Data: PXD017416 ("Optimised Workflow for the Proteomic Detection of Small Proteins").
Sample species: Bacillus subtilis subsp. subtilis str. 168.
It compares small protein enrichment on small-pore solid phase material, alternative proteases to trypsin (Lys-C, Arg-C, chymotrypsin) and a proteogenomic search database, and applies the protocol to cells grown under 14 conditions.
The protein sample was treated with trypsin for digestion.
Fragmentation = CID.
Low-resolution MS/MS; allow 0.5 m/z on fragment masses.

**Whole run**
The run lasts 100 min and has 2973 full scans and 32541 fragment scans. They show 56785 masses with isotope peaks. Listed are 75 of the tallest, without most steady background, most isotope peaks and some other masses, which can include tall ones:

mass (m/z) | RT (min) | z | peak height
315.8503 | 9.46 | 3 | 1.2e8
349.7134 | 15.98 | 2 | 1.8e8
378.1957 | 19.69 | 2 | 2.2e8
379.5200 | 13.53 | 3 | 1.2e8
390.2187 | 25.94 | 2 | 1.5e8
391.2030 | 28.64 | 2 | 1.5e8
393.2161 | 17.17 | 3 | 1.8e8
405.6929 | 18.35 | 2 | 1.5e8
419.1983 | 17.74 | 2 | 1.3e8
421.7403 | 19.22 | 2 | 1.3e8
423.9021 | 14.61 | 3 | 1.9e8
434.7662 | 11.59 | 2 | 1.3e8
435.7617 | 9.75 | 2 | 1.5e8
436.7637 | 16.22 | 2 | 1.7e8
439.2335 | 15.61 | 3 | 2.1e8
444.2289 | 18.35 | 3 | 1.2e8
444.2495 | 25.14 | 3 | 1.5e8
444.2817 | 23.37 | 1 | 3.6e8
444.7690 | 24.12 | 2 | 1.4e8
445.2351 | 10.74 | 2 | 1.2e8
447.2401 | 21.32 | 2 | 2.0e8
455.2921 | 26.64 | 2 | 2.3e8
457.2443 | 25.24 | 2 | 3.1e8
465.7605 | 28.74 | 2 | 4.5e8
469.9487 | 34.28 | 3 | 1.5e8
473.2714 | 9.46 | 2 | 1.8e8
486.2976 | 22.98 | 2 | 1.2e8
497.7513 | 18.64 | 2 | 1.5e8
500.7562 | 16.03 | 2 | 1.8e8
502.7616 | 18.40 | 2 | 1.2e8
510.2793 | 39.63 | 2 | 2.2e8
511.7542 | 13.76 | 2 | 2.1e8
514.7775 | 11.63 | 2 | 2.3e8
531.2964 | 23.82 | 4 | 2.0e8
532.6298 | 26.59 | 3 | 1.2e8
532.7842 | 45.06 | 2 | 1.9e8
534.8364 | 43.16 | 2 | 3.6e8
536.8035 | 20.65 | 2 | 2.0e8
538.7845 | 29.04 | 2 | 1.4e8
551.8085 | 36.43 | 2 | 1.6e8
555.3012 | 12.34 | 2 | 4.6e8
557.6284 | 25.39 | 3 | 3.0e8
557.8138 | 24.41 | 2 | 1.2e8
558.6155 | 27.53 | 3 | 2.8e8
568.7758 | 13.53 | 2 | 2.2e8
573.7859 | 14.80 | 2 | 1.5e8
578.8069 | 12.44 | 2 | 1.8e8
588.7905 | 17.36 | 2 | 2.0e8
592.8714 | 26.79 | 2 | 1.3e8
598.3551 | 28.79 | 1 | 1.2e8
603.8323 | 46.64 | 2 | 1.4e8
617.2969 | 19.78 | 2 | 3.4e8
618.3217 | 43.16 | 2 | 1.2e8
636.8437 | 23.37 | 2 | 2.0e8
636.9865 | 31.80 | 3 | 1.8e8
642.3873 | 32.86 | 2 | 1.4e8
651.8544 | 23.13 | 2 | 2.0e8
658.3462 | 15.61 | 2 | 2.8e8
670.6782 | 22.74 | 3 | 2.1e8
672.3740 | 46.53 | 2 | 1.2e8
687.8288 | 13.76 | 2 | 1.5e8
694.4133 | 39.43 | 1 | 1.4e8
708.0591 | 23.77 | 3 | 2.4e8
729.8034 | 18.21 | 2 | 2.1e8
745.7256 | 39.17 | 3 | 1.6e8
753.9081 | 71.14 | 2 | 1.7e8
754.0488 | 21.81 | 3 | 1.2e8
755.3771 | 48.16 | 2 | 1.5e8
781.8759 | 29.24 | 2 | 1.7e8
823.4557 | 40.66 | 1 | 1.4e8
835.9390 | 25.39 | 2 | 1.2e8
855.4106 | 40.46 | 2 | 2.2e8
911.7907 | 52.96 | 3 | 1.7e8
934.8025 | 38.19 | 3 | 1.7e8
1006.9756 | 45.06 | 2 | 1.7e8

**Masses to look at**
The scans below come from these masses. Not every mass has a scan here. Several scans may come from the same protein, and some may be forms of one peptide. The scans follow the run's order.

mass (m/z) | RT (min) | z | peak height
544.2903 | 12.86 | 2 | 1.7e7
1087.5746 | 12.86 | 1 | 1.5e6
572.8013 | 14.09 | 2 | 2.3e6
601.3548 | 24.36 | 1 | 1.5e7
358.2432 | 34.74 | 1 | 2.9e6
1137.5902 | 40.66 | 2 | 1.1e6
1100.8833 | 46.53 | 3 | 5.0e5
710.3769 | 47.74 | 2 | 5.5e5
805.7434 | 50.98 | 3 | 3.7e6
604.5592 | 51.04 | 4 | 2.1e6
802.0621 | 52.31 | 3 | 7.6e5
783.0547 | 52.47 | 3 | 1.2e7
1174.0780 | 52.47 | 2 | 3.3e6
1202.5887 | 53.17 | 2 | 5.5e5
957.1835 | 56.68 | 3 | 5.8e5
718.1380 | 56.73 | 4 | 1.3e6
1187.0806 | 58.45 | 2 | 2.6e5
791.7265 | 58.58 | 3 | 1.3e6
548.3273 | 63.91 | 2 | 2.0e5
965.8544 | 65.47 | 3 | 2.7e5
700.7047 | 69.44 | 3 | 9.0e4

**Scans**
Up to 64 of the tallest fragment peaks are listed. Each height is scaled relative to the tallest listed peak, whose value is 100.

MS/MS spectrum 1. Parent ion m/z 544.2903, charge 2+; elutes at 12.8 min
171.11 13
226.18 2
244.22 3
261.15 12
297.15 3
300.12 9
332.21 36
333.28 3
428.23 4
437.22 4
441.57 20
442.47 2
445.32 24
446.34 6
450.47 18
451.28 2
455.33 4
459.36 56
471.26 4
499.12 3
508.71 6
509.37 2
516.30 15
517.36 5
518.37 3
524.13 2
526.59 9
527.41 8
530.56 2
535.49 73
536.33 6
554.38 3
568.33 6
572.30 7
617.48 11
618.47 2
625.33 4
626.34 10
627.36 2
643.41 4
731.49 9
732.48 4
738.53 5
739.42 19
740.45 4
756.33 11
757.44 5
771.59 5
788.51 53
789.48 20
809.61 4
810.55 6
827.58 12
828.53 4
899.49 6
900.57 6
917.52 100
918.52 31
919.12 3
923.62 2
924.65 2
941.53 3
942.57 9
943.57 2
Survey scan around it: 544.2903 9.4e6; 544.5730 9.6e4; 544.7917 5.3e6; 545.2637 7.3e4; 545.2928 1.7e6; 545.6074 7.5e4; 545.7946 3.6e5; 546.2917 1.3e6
Peak annotations: {"y(9)": 917.52, "precursor-H2O^2": 535.49, "y(9)^2": 459.36, "y(8)": 788.51, "y(3)": 332.21, "y(9) isotope": 918.52, "y(4)": 445.32, "y(8) isotope": 789.48, "b(8)-NH3": 739.42, "y(9)-H2O^2": 450.47, "y(5)": 516.30, "b(2)": 171.11, "y(2)": 261.15, "b(9)": 827.58, "b(8)": 756.33, "y(6)": 617.48, "b(7)-NH3": 626.34, "b(3)": 300.12, "y(7)": 731.49, "b(6)": 572.30, "y(9)-NH3": 900.57, "y(4) isotope": 446.34, "y(9)-H2O": 899.49, "y(5) isotope": 517.36, "b(8) isotope": 757.44, "y(7) isotope": 732.48, "b(5)": 471.26, "b(7)-H2O": 625.33, "b(7)": 643.41, "b(9) isotope": 828.53, "b(8)-NH3 isotope": 740.45, "y(2)-NH3": 244.22, "b(6)-H2O": 554.38, "b(10)": 941.53, "y(6) isotope": 618.47, "b(7)-NH3 isotope": 627.36}
Rank 1: AVEGNTALANK
How sure: 0.99
Protein: Superoxide dismutase [Mn] (sodA, P54375)

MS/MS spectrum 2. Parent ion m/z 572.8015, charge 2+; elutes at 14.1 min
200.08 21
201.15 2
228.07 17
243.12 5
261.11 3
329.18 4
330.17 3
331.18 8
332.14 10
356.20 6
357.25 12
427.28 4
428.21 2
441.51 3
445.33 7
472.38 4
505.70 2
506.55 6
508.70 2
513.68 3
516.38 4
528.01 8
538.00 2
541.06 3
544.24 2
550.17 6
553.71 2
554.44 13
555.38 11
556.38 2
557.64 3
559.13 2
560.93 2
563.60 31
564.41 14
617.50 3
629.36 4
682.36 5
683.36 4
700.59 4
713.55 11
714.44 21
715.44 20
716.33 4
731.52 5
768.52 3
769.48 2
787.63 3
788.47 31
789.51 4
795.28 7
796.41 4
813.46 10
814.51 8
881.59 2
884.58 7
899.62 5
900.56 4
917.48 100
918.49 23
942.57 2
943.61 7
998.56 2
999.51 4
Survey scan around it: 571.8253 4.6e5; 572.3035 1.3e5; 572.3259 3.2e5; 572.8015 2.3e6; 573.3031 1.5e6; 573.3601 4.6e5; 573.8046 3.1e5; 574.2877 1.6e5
Compared with scan 1, the neutral mass is about 57.02 Da heavier. Recurring here: that scan's y(2), y(3), y(4), y(5), y(6), y(7), y(8) and y(9). Shifted by that mass: scan 1's b(2) to 228.07, b(3) to 357.25, b(6) to 629.36, b(8) to 813.46, b(9) to 884.58.
Peak annotations: {"y(9)": 917.48, "y(8)": 788.47, "precursor-H2O^2": 563.60, "y(9) isotope": 918.49, "a(2)": 200.08, "y(7)-NH3": 714.44, "b(2)": 228.07, "b(3)": 357.25, "y(3)": 332.14, "b(8)": 813.46, "b(9)": 884.58, "y(4)": 445.33, "b(7)-H2O": 682.36, "y(7)": 731.52, "y(4)-H2O": 427.28, "y(5)": 516.38, "y(10)-NH3": 999.51, "y(8) isotope": 789.51, "b(6)": 629.36, "a(3)": 329.18, "y(6)": 617.50, "y(2)": 261.11}
Rank 1: (cam)-AVEGNTALANK
How sure: 0.80
Protein: Superoxide dismutase [Mn] (sodA, P54375), if the peptide is right

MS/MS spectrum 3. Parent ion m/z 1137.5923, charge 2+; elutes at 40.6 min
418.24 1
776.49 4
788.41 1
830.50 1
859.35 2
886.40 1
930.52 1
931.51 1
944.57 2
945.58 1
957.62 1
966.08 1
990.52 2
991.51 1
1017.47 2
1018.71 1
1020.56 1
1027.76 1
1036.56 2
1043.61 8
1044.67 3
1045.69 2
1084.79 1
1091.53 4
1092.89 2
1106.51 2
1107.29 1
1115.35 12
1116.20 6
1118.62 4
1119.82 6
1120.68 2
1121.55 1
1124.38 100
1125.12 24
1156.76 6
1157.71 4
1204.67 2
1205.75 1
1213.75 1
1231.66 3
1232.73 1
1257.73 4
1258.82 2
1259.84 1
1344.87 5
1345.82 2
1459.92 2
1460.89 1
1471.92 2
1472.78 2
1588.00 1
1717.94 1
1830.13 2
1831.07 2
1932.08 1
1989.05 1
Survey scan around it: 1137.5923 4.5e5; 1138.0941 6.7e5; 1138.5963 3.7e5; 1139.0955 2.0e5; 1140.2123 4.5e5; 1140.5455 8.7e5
Peak annotations: no assignments
Rank 1: unidentified

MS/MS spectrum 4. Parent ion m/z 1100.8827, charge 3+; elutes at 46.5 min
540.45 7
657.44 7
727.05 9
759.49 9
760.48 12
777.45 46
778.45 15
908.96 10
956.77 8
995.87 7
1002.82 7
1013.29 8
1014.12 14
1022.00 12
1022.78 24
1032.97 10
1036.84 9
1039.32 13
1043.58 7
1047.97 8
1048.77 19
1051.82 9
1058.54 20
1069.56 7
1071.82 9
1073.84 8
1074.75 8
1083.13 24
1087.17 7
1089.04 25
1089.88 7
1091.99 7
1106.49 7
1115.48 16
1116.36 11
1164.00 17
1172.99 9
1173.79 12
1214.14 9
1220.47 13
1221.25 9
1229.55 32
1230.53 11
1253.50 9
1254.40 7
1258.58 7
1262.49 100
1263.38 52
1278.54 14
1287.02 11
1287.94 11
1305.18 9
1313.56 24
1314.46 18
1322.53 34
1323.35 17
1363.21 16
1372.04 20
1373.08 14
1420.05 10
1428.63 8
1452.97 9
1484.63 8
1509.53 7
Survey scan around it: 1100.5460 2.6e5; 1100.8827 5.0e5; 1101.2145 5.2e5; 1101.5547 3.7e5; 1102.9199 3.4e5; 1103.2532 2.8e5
Peak annotations: no assignments
Rank 1: none found

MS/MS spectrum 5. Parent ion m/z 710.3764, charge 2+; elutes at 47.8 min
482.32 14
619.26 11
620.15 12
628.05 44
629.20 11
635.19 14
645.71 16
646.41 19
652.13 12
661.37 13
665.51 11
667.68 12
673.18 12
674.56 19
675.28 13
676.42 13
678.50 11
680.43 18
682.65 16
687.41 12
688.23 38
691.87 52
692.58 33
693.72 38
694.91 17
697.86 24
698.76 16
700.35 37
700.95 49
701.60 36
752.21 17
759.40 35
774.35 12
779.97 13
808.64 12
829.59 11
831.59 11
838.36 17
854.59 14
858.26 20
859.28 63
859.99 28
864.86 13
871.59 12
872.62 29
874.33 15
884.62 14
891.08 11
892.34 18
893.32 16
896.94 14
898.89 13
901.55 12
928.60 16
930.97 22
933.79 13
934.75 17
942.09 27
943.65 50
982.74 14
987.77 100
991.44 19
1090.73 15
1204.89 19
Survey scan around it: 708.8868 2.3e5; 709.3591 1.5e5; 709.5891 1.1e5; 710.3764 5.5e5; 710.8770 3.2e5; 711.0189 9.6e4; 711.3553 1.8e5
Peak annotations: {"y(9)": 943.65, "precursor-H2O^2": 700.95, "y(7)": 759.40, "y(8)": 872.62, "y(6)": 646.41, "y(11)": 1204.89, "y(10)": 1090.73, "y(8)-H2O": 854.59, "b(6)": 661.37, "b(8)-H2O": 871.59}
Rank 1: NTNFAIIDAVVDK
How sure: 0.99
Protein: ABC transporter guanosine-binding protein NupN (nupN, O05252)

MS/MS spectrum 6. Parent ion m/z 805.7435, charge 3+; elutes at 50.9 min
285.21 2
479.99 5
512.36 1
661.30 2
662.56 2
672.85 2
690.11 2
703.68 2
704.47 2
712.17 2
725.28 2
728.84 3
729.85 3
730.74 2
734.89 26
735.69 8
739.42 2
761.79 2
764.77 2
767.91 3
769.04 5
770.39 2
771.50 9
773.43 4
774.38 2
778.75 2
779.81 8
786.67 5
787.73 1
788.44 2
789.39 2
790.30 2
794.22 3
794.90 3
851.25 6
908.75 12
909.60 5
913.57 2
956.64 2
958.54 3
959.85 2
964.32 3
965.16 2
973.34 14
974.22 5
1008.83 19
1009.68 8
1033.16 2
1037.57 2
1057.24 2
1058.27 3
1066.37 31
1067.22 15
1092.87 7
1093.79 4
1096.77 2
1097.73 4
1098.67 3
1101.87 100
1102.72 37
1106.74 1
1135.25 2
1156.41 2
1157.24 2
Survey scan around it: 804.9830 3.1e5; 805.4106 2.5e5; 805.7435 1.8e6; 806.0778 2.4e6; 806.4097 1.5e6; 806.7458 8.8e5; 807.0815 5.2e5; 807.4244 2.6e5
Peak annotations: {"y(20)^2": 1101.87, "y(19)^2": 1066.37, "y(20)^3": 734.89, "y(18)^2": 1008.83, "y(17)^2": 973.34, "y(16)^2": 908.75, "y(15)^2": 851.25, "y(14)^2": 786.67, "y(9)^2": 479.99, "y(9)": 958.54, "b(14)^2": 764.77}
Rank 1: NVADAEDELHTFDALLVRSATK
How sure: 0.99
Protein: D-3-phosphoglycerate dehydrogenase (serA, P35136)

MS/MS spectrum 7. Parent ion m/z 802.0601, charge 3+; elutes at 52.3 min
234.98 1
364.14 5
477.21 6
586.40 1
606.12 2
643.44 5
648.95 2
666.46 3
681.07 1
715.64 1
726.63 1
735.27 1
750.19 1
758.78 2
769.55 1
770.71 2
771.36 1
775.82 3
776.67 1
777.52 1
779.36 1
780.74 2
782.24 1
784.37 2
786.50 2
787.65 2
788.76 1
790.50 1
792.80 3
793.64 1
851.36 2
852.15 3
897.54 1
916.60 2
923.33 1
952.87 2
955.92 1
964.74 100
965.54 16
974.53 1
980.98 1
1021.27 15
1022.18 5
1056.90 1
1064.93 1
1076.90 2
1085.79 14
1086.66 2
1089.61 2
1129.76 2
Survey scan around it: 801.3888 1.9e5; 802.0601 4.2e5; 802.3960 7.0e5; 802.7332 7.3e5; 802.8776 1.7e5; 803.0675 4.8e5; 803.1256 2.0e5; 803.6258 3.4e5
Peak annotations: {"y(16)^2": 964.74, "y(17)^2": 1021.27, "y(18)^2": 1085.79, "b(4)": 477.21, "y(16)^3": 643.44, "b(3)": 364.14, "y(5)": 666.46, "b(19)^2": 1129.76}
Rank 1: AYELPELPYAYDALEPH(cam)IDK
How sure: 0.20
Competing matches: AYELPELPYAYDALEPHID(cam)K - 0.10
Localization is not certain.
Protein: Superoxide dismutase [Mn] (sodA, P54375), if the peptide is right

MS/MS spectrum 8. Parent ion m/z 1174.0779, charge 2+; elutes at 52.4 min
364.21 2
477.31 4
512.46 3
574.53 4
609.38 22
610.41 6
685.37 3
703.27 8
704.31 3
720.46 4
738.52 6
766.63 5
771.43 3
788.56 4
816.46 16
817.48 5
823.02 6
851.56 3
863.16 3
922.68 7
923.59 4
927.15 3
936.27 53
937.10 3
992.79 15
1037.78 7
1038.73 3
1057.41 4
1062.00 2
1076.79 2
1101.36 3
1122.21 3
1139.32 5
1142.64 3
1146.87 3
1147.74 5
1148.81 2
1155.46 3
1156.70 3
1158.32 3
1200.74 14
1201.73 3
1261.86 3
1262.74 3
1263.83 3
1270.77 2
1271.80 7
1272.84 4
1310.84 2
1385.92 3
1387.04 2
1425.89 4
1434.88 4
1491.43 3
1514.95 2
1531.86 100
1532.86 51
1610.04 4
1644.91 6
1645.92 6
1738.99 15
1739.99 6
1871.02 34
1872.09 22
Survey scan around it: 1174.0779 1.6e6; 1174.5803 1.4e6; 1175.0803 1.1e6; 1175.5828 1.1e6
Peak annotations: {"y(13)": 1531.86, "y(16)^2": 936.27, "y(13) isotope": 1532.86, "y(16)": 1871.02, "y(5)": 609.38, "y(16) isotope": 1872.09, "b(7)": 816.46, "y(17)^2": 992.79, "b(15)": 1738.99, "y(10)": 1200.74, "y(8)": 922.68, "y(11)": 1271.80, "y(9)": 1037.78, "y(14) isotope": 1645.92, "b(15) isotope": 1739.99, "y(6)": 738.52, "y(14)": 1644.91, "y(14)^2": 823.02, "y(5) isotope": 610.41, "b(10)": 1147.74, "y(13)^2": 766.63, "b(7) isotope": 817.48, "a(7)": 788.56, "y(8) isotope": 923.59, "y(6)-H2O": 720.46, "y(11) isotope": 1272.84, "b(4)": 477.31, "b(12)": 1425.89, "b(14)": 1610.04, "b(5)": 574.53, "y(12)": 1434.88, "y(7)": 851.56, "y(4)": 512.46, "y(9) isotope": 1038.73, "b(6)-H2O": 685.37, "y(10) isotope": 1201.73, "b(10) isotope": 1148.81, "b(3)": 364.21, "y(13)-NH3": 1514.95, "b(11)": 1310.84, "b(9)": 1076.79}
Rank 1: AYELPELPYAYDALEPHIDK
How sure: 0.99
Protein: Superoxide dismutase [Mn] (sodA, P54375)

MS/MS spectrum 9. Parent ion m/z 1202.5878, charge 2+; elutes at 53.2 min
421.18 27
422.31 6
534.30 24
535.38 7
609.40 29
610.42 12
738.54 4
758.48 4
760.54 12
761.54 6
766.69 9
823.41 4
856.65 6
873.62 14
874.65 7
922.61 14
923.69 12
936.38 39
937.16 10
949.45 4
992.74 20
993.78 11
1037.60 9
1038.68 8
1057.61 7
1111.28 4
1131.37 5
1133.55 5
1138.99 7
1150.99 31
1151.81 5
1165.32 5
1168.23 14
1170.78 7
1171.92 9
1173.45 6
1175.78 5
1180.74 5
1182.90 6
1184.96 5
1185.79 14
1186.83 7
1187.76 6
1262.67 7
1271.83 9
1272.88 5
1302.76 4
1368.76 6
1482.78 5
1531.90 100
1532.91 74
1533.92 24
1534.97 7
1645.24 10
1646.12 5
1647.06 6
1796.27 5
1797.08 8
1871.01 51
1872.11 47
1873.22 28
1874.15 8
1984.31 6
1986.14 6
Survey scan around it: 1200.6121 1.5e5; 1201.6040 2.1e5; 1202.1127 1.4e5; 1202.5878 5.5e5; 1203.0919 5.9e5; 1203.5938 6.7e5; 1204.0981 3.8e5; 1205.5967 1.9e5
Compared with scan 8, the neutral mass is about 57.02 Da heavier. The peaks in common include scan 8's y(9), y(11), y(13), y(13)^2, y(14), y(16), y(16)^2 and y(17)^2. Shifted by that mass: that scan's b(3) to 421.18, b(4) to 534.30, b(7) to 873.62, b(9) to 1133.55, b(12) to 1482.78.
Peak annotations: {"y(13)": 1531.90, "y(13) isotope": 1532.91, "y(16)": 1871.01, "y(16) isotope": 1872.11, "y(16)^2": 936.38, "y(5)": 609.40, "b(3)": 421.18, "b(4)": 534.30, "y(17)^2": 992.74, "b(7)": 873.62, "y(8)": 922.61, "y(5) isotope": 610.42, "b(6)": 760.54, "y(14)": 1645.24, "y(11)": 1271.83, "y(13)^2": 766.69, "y(9)": 1037.60, "y(19)^2": 1138.99, "b(7) isotope": 874.65, "b(4) isotope": 535.38, "y(17)": 1984.31, "b(6) isotope": 761.54, "b(3) isotope": 422.31, "y(11) isotope": 1272.88, "b(12)": 1482.78, "y(14) isotope": 1646.12, "b(9)": 1133.55, "y(6)": 738.54}
Rank 1: (cam)-AYELPELPYAYDALEPHIDK
How sure: 0.70
Competing matches: AYE(cam)LPELPYAYDALEPHIDK - 0.15
Localization is not certain.
Protein: Superoxide dismutase [Mn] (sodA, P54375)

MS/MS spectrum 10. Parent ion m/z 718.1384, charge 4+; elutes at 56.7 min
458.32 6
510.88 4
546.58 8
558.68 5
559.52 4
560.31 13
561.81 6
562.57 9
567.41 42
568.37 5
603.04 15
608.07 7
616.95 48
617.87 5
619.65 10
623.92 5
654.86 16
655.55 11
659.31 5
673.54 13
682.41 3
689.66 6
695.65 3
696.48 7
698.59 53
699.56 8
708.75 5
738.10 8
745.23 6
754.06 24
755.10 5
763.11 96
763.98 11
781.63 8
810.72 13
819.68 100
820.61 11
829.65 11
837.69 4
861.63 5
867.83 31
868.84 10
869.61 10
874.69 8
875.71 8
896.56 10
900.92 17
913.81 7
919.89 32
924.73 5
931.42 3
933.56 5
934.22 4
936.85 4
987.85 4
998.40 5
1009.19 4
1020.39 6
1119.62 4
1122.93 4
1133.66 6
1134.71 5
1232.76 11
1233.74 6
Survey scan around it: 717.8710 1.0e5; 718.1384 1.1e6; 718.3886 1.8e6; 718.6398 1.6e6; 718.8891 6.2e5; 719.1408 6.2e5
Peak annotations: {"y(15)^2": 819.68, "y(14)^2": 763.11, "y(13)^2": 698.59, "b(11)^2": 616.95, "b(10)^2": 567.41, "y(25)^3": 919.89, "y(23)^3": 867.83, "y(14)-H2O^2": 754.06, "y(24)^3": 900.92, "y(12)^2": 654.86, "b(12)^2": 673.54, "y(15)-H2O^2": 810.72, "y(22)^3": 829.65, "b(11)": 1232.76, "y(11)^2": 619.65, "y(8)": 896.56, "b(16)^2": 874.69, "b(14)^2": 781.63, "b(13)^2": 738.10, "y(6)": 696.48, "y(4)": 458.32, "b(10)": 1133.66, "b(11) isotope": 1233.74, "y(17)^2": 933.56, "b(10) isotope": 1134.71}
Rank 1: IGVNSRTFEEVLESADIITVHTPLTK
How sure: 0.99
Protein: D-3-phosphoglycerate dehydrogenase (serA, P35136)

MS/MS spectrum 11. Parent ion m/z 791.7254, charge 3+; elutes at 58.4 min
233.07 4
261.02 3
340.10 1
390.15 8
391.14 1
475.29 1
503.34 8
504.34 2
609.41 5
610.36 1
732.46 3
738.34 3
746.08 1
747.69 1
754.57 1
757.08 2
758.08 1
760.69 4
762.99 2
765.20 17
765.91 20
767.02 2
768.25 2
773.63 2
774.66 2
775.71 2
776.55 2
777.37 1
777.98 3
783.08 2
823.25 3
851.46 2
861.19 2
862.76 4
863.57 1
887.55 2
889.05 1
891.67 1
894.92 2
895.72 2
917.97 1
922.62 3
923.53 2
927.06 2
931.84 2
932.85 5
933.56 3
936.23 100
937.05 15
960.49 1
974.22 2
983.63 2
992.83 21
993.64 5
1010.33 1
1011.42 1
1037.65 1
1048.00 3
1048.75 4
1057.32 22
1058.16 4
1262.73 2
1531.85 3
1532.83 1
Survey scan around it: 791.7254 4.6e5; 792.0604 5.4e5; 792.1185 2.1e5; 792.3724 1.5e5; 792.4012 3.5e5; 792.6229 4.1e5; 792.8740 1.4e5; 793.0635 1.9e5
Relative to scan 8, the neutral mass is about 26.01 Da heavier. Shared peaks include scan 8's y(5), y(6), y(13), y(14)^2, y(16)^2 and y(17)^2. Moved by the same mass: scan 8's b(3) to 390.15, b(4) to 503.34.
Peak annotations: {"y(16)^2": 936.23, "y(18)^2": 1057.32, "y(17)^2": 992.83, "y(13)^2": 765.91, "b(3)": 390.15, "b(4)": 503.34, "y(5)": 609.41, "a(2)": 233.07, "b(2)": 261.02, "y(6)": 738.34, "y(13)": 1531.85, "y(14)^2": 823.25, "b(4) isotope": 504.34, "y(13) isotope": 1532.83, "y(5) isotope": 610.36, "b(3) isotope": 391.14}
Rank 1: (+26)-AYELPELPYAYDALEPHIDK
How sure: 0.80
Protein: Superoxide dismutase [Mn] (sodA, P54375), if the peptide is right

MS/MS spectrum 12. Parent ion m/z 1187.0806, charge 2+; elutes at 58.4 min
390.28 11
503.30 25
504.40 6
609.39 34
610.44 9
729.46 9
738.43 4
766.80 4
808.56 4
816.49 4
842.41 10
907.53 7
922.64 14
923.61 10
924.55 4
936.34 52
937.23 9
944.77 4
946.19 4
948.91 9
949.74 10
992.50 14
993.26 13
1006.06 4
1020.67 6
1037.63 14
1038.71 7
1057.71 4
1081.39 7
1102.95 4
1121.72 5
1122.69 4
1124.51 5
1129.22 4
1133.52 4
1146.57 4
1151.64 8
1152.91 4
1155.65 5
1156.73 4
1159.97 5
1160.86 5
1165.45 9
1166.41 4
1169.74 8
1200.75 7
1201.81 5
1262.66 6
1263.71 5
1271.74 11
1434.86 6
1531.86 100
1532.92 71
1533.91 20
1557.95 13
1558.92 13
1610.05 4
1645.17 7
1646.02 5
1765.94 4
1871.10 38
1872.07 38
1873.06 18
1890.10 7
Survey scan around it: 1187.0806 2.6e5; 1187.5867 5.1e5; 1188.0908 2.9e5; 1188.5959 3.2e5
Relative to scan 8, this peptide measures about 26.01 Da heavier. The peaks in common include scan 8's y(9), y(10), y(11), y(12), y(13), y(16), y(16)^2 and y(17)^2. Shifted by that mass: scan 8's b(3) to 390.28, b(4) to 503.30, b(7) to 842.41.
Peak annotations: {"y(13)": 1531.86, "y(13) isotope": 1532.92, "y(16)^2": 936.34, "y(16) isotope": 1872.07, "y(16)": 1871.10, "y(5)": 609.39, "b(4)": 503.30, "y(9)": 1037.63, "y(8)": 922.64, "y(17)^2": 992.50, "b(3)": 390.28, "y(11)": 1271.74, "b(7)": 842.41, "y(8) isotope": 923.61, "y(5) isotope": 610.44, "b(6)": 729.46, "y(10)": 1200.75, "y(9) isotope": 1038.71, "b(4) isotope": 504.40, "y(12)": 1434.86, "y(9)-NH3": 1020.67, "b(10)-H2O": 1155.65, "y(10) isotope": 1201.81, "y(6)": 738.43, "b(10)-H2O isotope": 1156.73}
Rank 1: (+26)-AYELPELPYAYDALEPHIDK
How sure: 0.65
Protein: Superoxide dismutase [Mn] (sodA, P54375), if the peptide is right

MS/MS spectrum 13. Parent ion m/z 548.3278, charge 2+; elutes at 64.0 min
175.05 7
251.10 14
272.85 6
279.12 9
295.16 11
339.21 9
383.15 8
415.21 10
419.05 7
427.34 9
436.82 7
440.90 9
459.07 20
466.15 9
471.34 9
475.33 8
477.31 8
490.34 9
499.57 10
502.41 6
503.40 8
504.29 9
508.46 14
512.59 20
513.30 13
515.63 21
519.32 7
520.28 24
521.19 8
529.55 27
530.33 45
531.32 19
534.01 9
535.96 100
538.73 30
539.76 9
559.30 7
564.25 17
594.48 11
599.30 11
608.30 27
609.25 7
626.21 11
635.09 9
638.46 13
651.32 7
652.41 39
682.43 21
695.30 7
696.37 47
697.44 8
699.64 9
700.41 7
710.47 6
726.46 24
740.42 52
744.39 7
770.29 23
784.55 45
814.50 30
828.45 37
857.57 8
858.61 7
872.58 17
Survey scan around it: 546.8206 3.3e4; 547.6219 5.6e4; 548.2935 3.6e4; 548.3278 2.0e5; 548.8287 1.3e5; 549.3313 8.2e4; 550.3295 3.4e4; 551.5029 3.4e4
Peak annotations: no assignments
Rank 1: no peptide assigned

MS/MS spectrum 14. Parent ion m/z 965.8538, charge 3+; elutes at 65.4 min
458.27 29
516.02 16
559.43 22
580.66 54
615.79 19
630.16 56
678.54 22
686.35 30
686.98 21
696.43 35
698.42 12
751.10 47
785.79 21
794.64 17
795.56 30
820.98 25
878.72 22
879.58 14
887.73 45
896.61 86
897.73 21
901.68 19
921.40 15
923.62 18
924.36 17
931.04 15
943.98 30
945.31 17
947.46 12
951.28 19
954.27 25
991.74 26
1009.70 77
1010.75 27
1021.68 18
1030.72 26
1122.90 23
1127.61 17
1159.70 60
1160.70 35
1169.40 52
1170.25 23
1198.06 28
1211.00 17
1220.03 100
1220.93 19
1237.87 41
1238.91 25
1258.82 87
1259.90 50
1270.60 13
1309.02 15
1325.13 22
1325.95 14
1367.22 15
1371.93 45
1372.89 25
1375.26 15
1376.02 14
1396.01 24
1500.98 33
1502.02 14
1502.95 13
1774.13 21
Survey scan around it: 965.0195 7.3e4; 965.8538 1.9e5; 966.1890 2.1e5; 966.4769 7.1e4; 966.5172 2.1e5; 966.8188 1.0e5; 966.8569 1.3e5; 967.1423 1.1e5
Against scan 10, this peptide measures about 26.02 Da heavier. Shared peaks include that scan's y(4), y(6), y(8) and y(13)^2. Shifted by that mass, divided by the ion's charge: scan 10's b(10) to 1159.70, b(10)^2 to 580.66, b(11) to 1258.82, b(11)^2 to 630.16, b(12)^2 to 686.35.
Peak annotations: {"b(22)^2": 1220.03, "b(11)": 1258.82, "y(8)": 896.61, "y(9)": 1009.70, "b(10)": 1159.70, "b(11)^2": 630.16, "b(10)^2": 580.66, "b(21)^2": 1169.40, "b(11) isotope": 1259.90, "b(13)^2": 751.10, "b(16)^2": 887.73, "b(12)": 1371.93, "y(11)": 1237.87, "y(6)": 696.43, "b(10) isotope": 1160.70, "b(13)": 1500.98, "b(12)^2": 686.35, "b(17)^2": 943.98, "y(7)": 795.56, "y(4)": 458.27, "y(9) isotope": 1010.75, "b(9)": 1030.72, "y(9)-H2O or b(18)-H2O^2": 991.74, "y(11) isotope": 1238.91, "b(12) isotope": 1372.89, "y(13)": 1396.01, "y(10)": 1122.90, "b(16)-H2O^2 or y(8)-H2O": 878.72, "y(6)-H2O": 678.54, "y(5)": 559.43, "b(24)^2": 1325.13, "b(14)-H2O^2": 785.79, "y(8) isotope": 897.73, "b(16)": 1774.13, "b(8)": 901.68, "b(22)-H2O^2": 1211.00, "b(14)^2": 794.64, "b(9)^2": 516.02, "b(25)^2": 1375.26, "y(12)": 1309.02, "b(13) isotope": 1502.02, "y(13)^2": 698.42}
Rank 1: (+26)-IGVNSRTFEEVLESADIITVHTPLTK
How sure: 0.65
Protein: D-3-phosphoglycerate dehydrogenase (serA, P35136), if the peptide is right

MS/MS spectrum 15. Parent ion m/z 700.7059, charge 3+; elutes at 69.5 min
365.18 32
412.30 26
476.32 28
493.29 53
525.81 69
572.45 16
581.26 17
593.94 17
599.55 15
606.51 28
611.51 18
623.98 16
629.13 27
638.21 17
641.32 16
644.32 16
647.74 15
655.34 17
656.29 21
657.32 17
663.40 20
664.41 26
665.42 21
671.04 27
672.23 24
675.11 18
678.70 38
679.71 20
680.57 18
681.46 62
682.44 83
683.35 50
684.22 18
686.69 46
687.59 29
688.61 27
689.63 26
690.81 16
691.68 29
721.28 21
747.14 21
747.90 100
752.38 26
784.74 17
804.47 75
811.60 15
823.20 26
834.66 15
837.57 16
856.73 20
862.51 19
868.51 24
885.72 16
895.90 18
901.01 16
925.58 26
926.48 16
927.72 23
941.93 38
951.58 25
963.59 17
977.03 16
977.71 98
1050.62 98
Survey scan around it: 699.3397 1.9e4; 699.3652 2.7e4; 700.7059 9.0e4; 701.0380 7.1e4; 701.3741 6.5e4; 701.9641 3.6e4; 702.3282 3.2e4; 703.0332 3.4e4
Peak annotations: {"b(14)^2": 747.90, "y(9) or b(10)": 1050.62, "b(18)^2": 977.71, "b(15)^2": 804.47, "y(9)^2 or b(10)^2": 525.81, "b(6)": 681.46, "y(4)": 493.29, "b(17)^2": 941.93, "y(3)": 365.18, "y(5)": 606.51, "b(9)^2 or y(4)-NH3": 476.32, "b(7)": 752.38, "b(6)-NH3": 664.41, "b(9)": 951.58, "b(16)^2": 868.51, "b(6)-H2O": 663.40, "y(12)^2": 675.11, "y(8)": 963.59, "y(7)": 834.66}
Rank 1: (+26)-EAQLNVAAQVSEEVLQFAK
How sure: 0.65
Protein: D-3-phosphoglycerate dehydrogenase (serA, P35136), if the peptide is right

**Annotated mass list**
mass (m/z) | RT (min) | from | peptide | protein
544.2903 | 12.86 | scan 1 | AVEGNTALANK | sodA
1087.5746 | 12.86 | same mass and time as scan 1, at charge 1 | AVEGNTALANK | sodA
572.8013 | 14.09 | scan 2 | (cam)-AVEGNTALANK (uncertain) | sodA, if the peptide is right
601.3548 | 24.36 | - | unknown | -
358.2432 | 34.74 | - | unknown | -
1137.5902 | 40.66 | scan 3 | unknown | -
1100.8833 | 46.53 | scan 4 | unknown | -
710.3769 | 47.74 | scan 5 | NTNFAIIDAVVDK | nupN
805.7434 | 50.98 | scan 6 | NVADAEDELHTFDALLVRSATK | serA
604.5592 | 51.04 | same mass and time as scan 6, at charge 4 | NVADAEDELHTFDALLVRSATK | serA
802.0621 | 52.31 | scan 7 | AYELPELPYAYDALEPH(cam)IDK (only a guess) | sodA, if the peptide is right
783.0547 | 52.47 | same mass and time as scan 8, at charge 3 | AYELPELPYAYDALEPHIDK | sodA
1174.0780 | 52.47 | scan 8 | AYELPELPYAYDALEPHIDK | sodA
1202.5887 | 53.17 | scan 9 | (cam)-AYELPELPYAYDALEPHIDK (site uncertain) | sodA
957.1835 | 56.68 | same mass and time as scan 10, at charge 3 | IGVNSRTFEEVLESADIITVHTPLTK | serA
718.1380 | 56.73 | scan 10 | IGVNSRTFEEVLESADIITVHTPLTK | serA
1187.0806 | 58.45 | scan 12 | (+26)-AYELPELPYAYDALEPHIDK (uncertain) | sodA, if the peptide is right
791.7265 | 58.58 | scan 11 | (+26)-AYELPELPYAYDALEPHIDK (uncertain) | sodA, if the peptide is right
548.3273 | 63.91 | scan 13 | unknown | -
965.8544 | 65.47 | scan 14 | (+26)-IGVNSRTFEEVLESADIITVHTPLTK (uncertain) | serA, if the peptide is right
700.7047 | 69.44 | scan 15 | (+26)-EAQLNVAAQVSEEVLQFAK (uncertain) | serA, if the peptide is right

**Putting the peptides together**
- Scans 1, 8 and 9: 2 peptides of Superoxide dismutase [Mn] (sodA, P54375). These scans cover residues 2-21 and 42-52 of its 202 residues. Scans 2, 7, 11 and 12 may belong here too.
- Scans 6 and 10: 2 peptides of D-3-phosphoglycerate dehydrogenase (serA, P35136). These scans cover residues 30-51 and 179-204 of its 525 residues. Scans 14 and 15 may belong here too.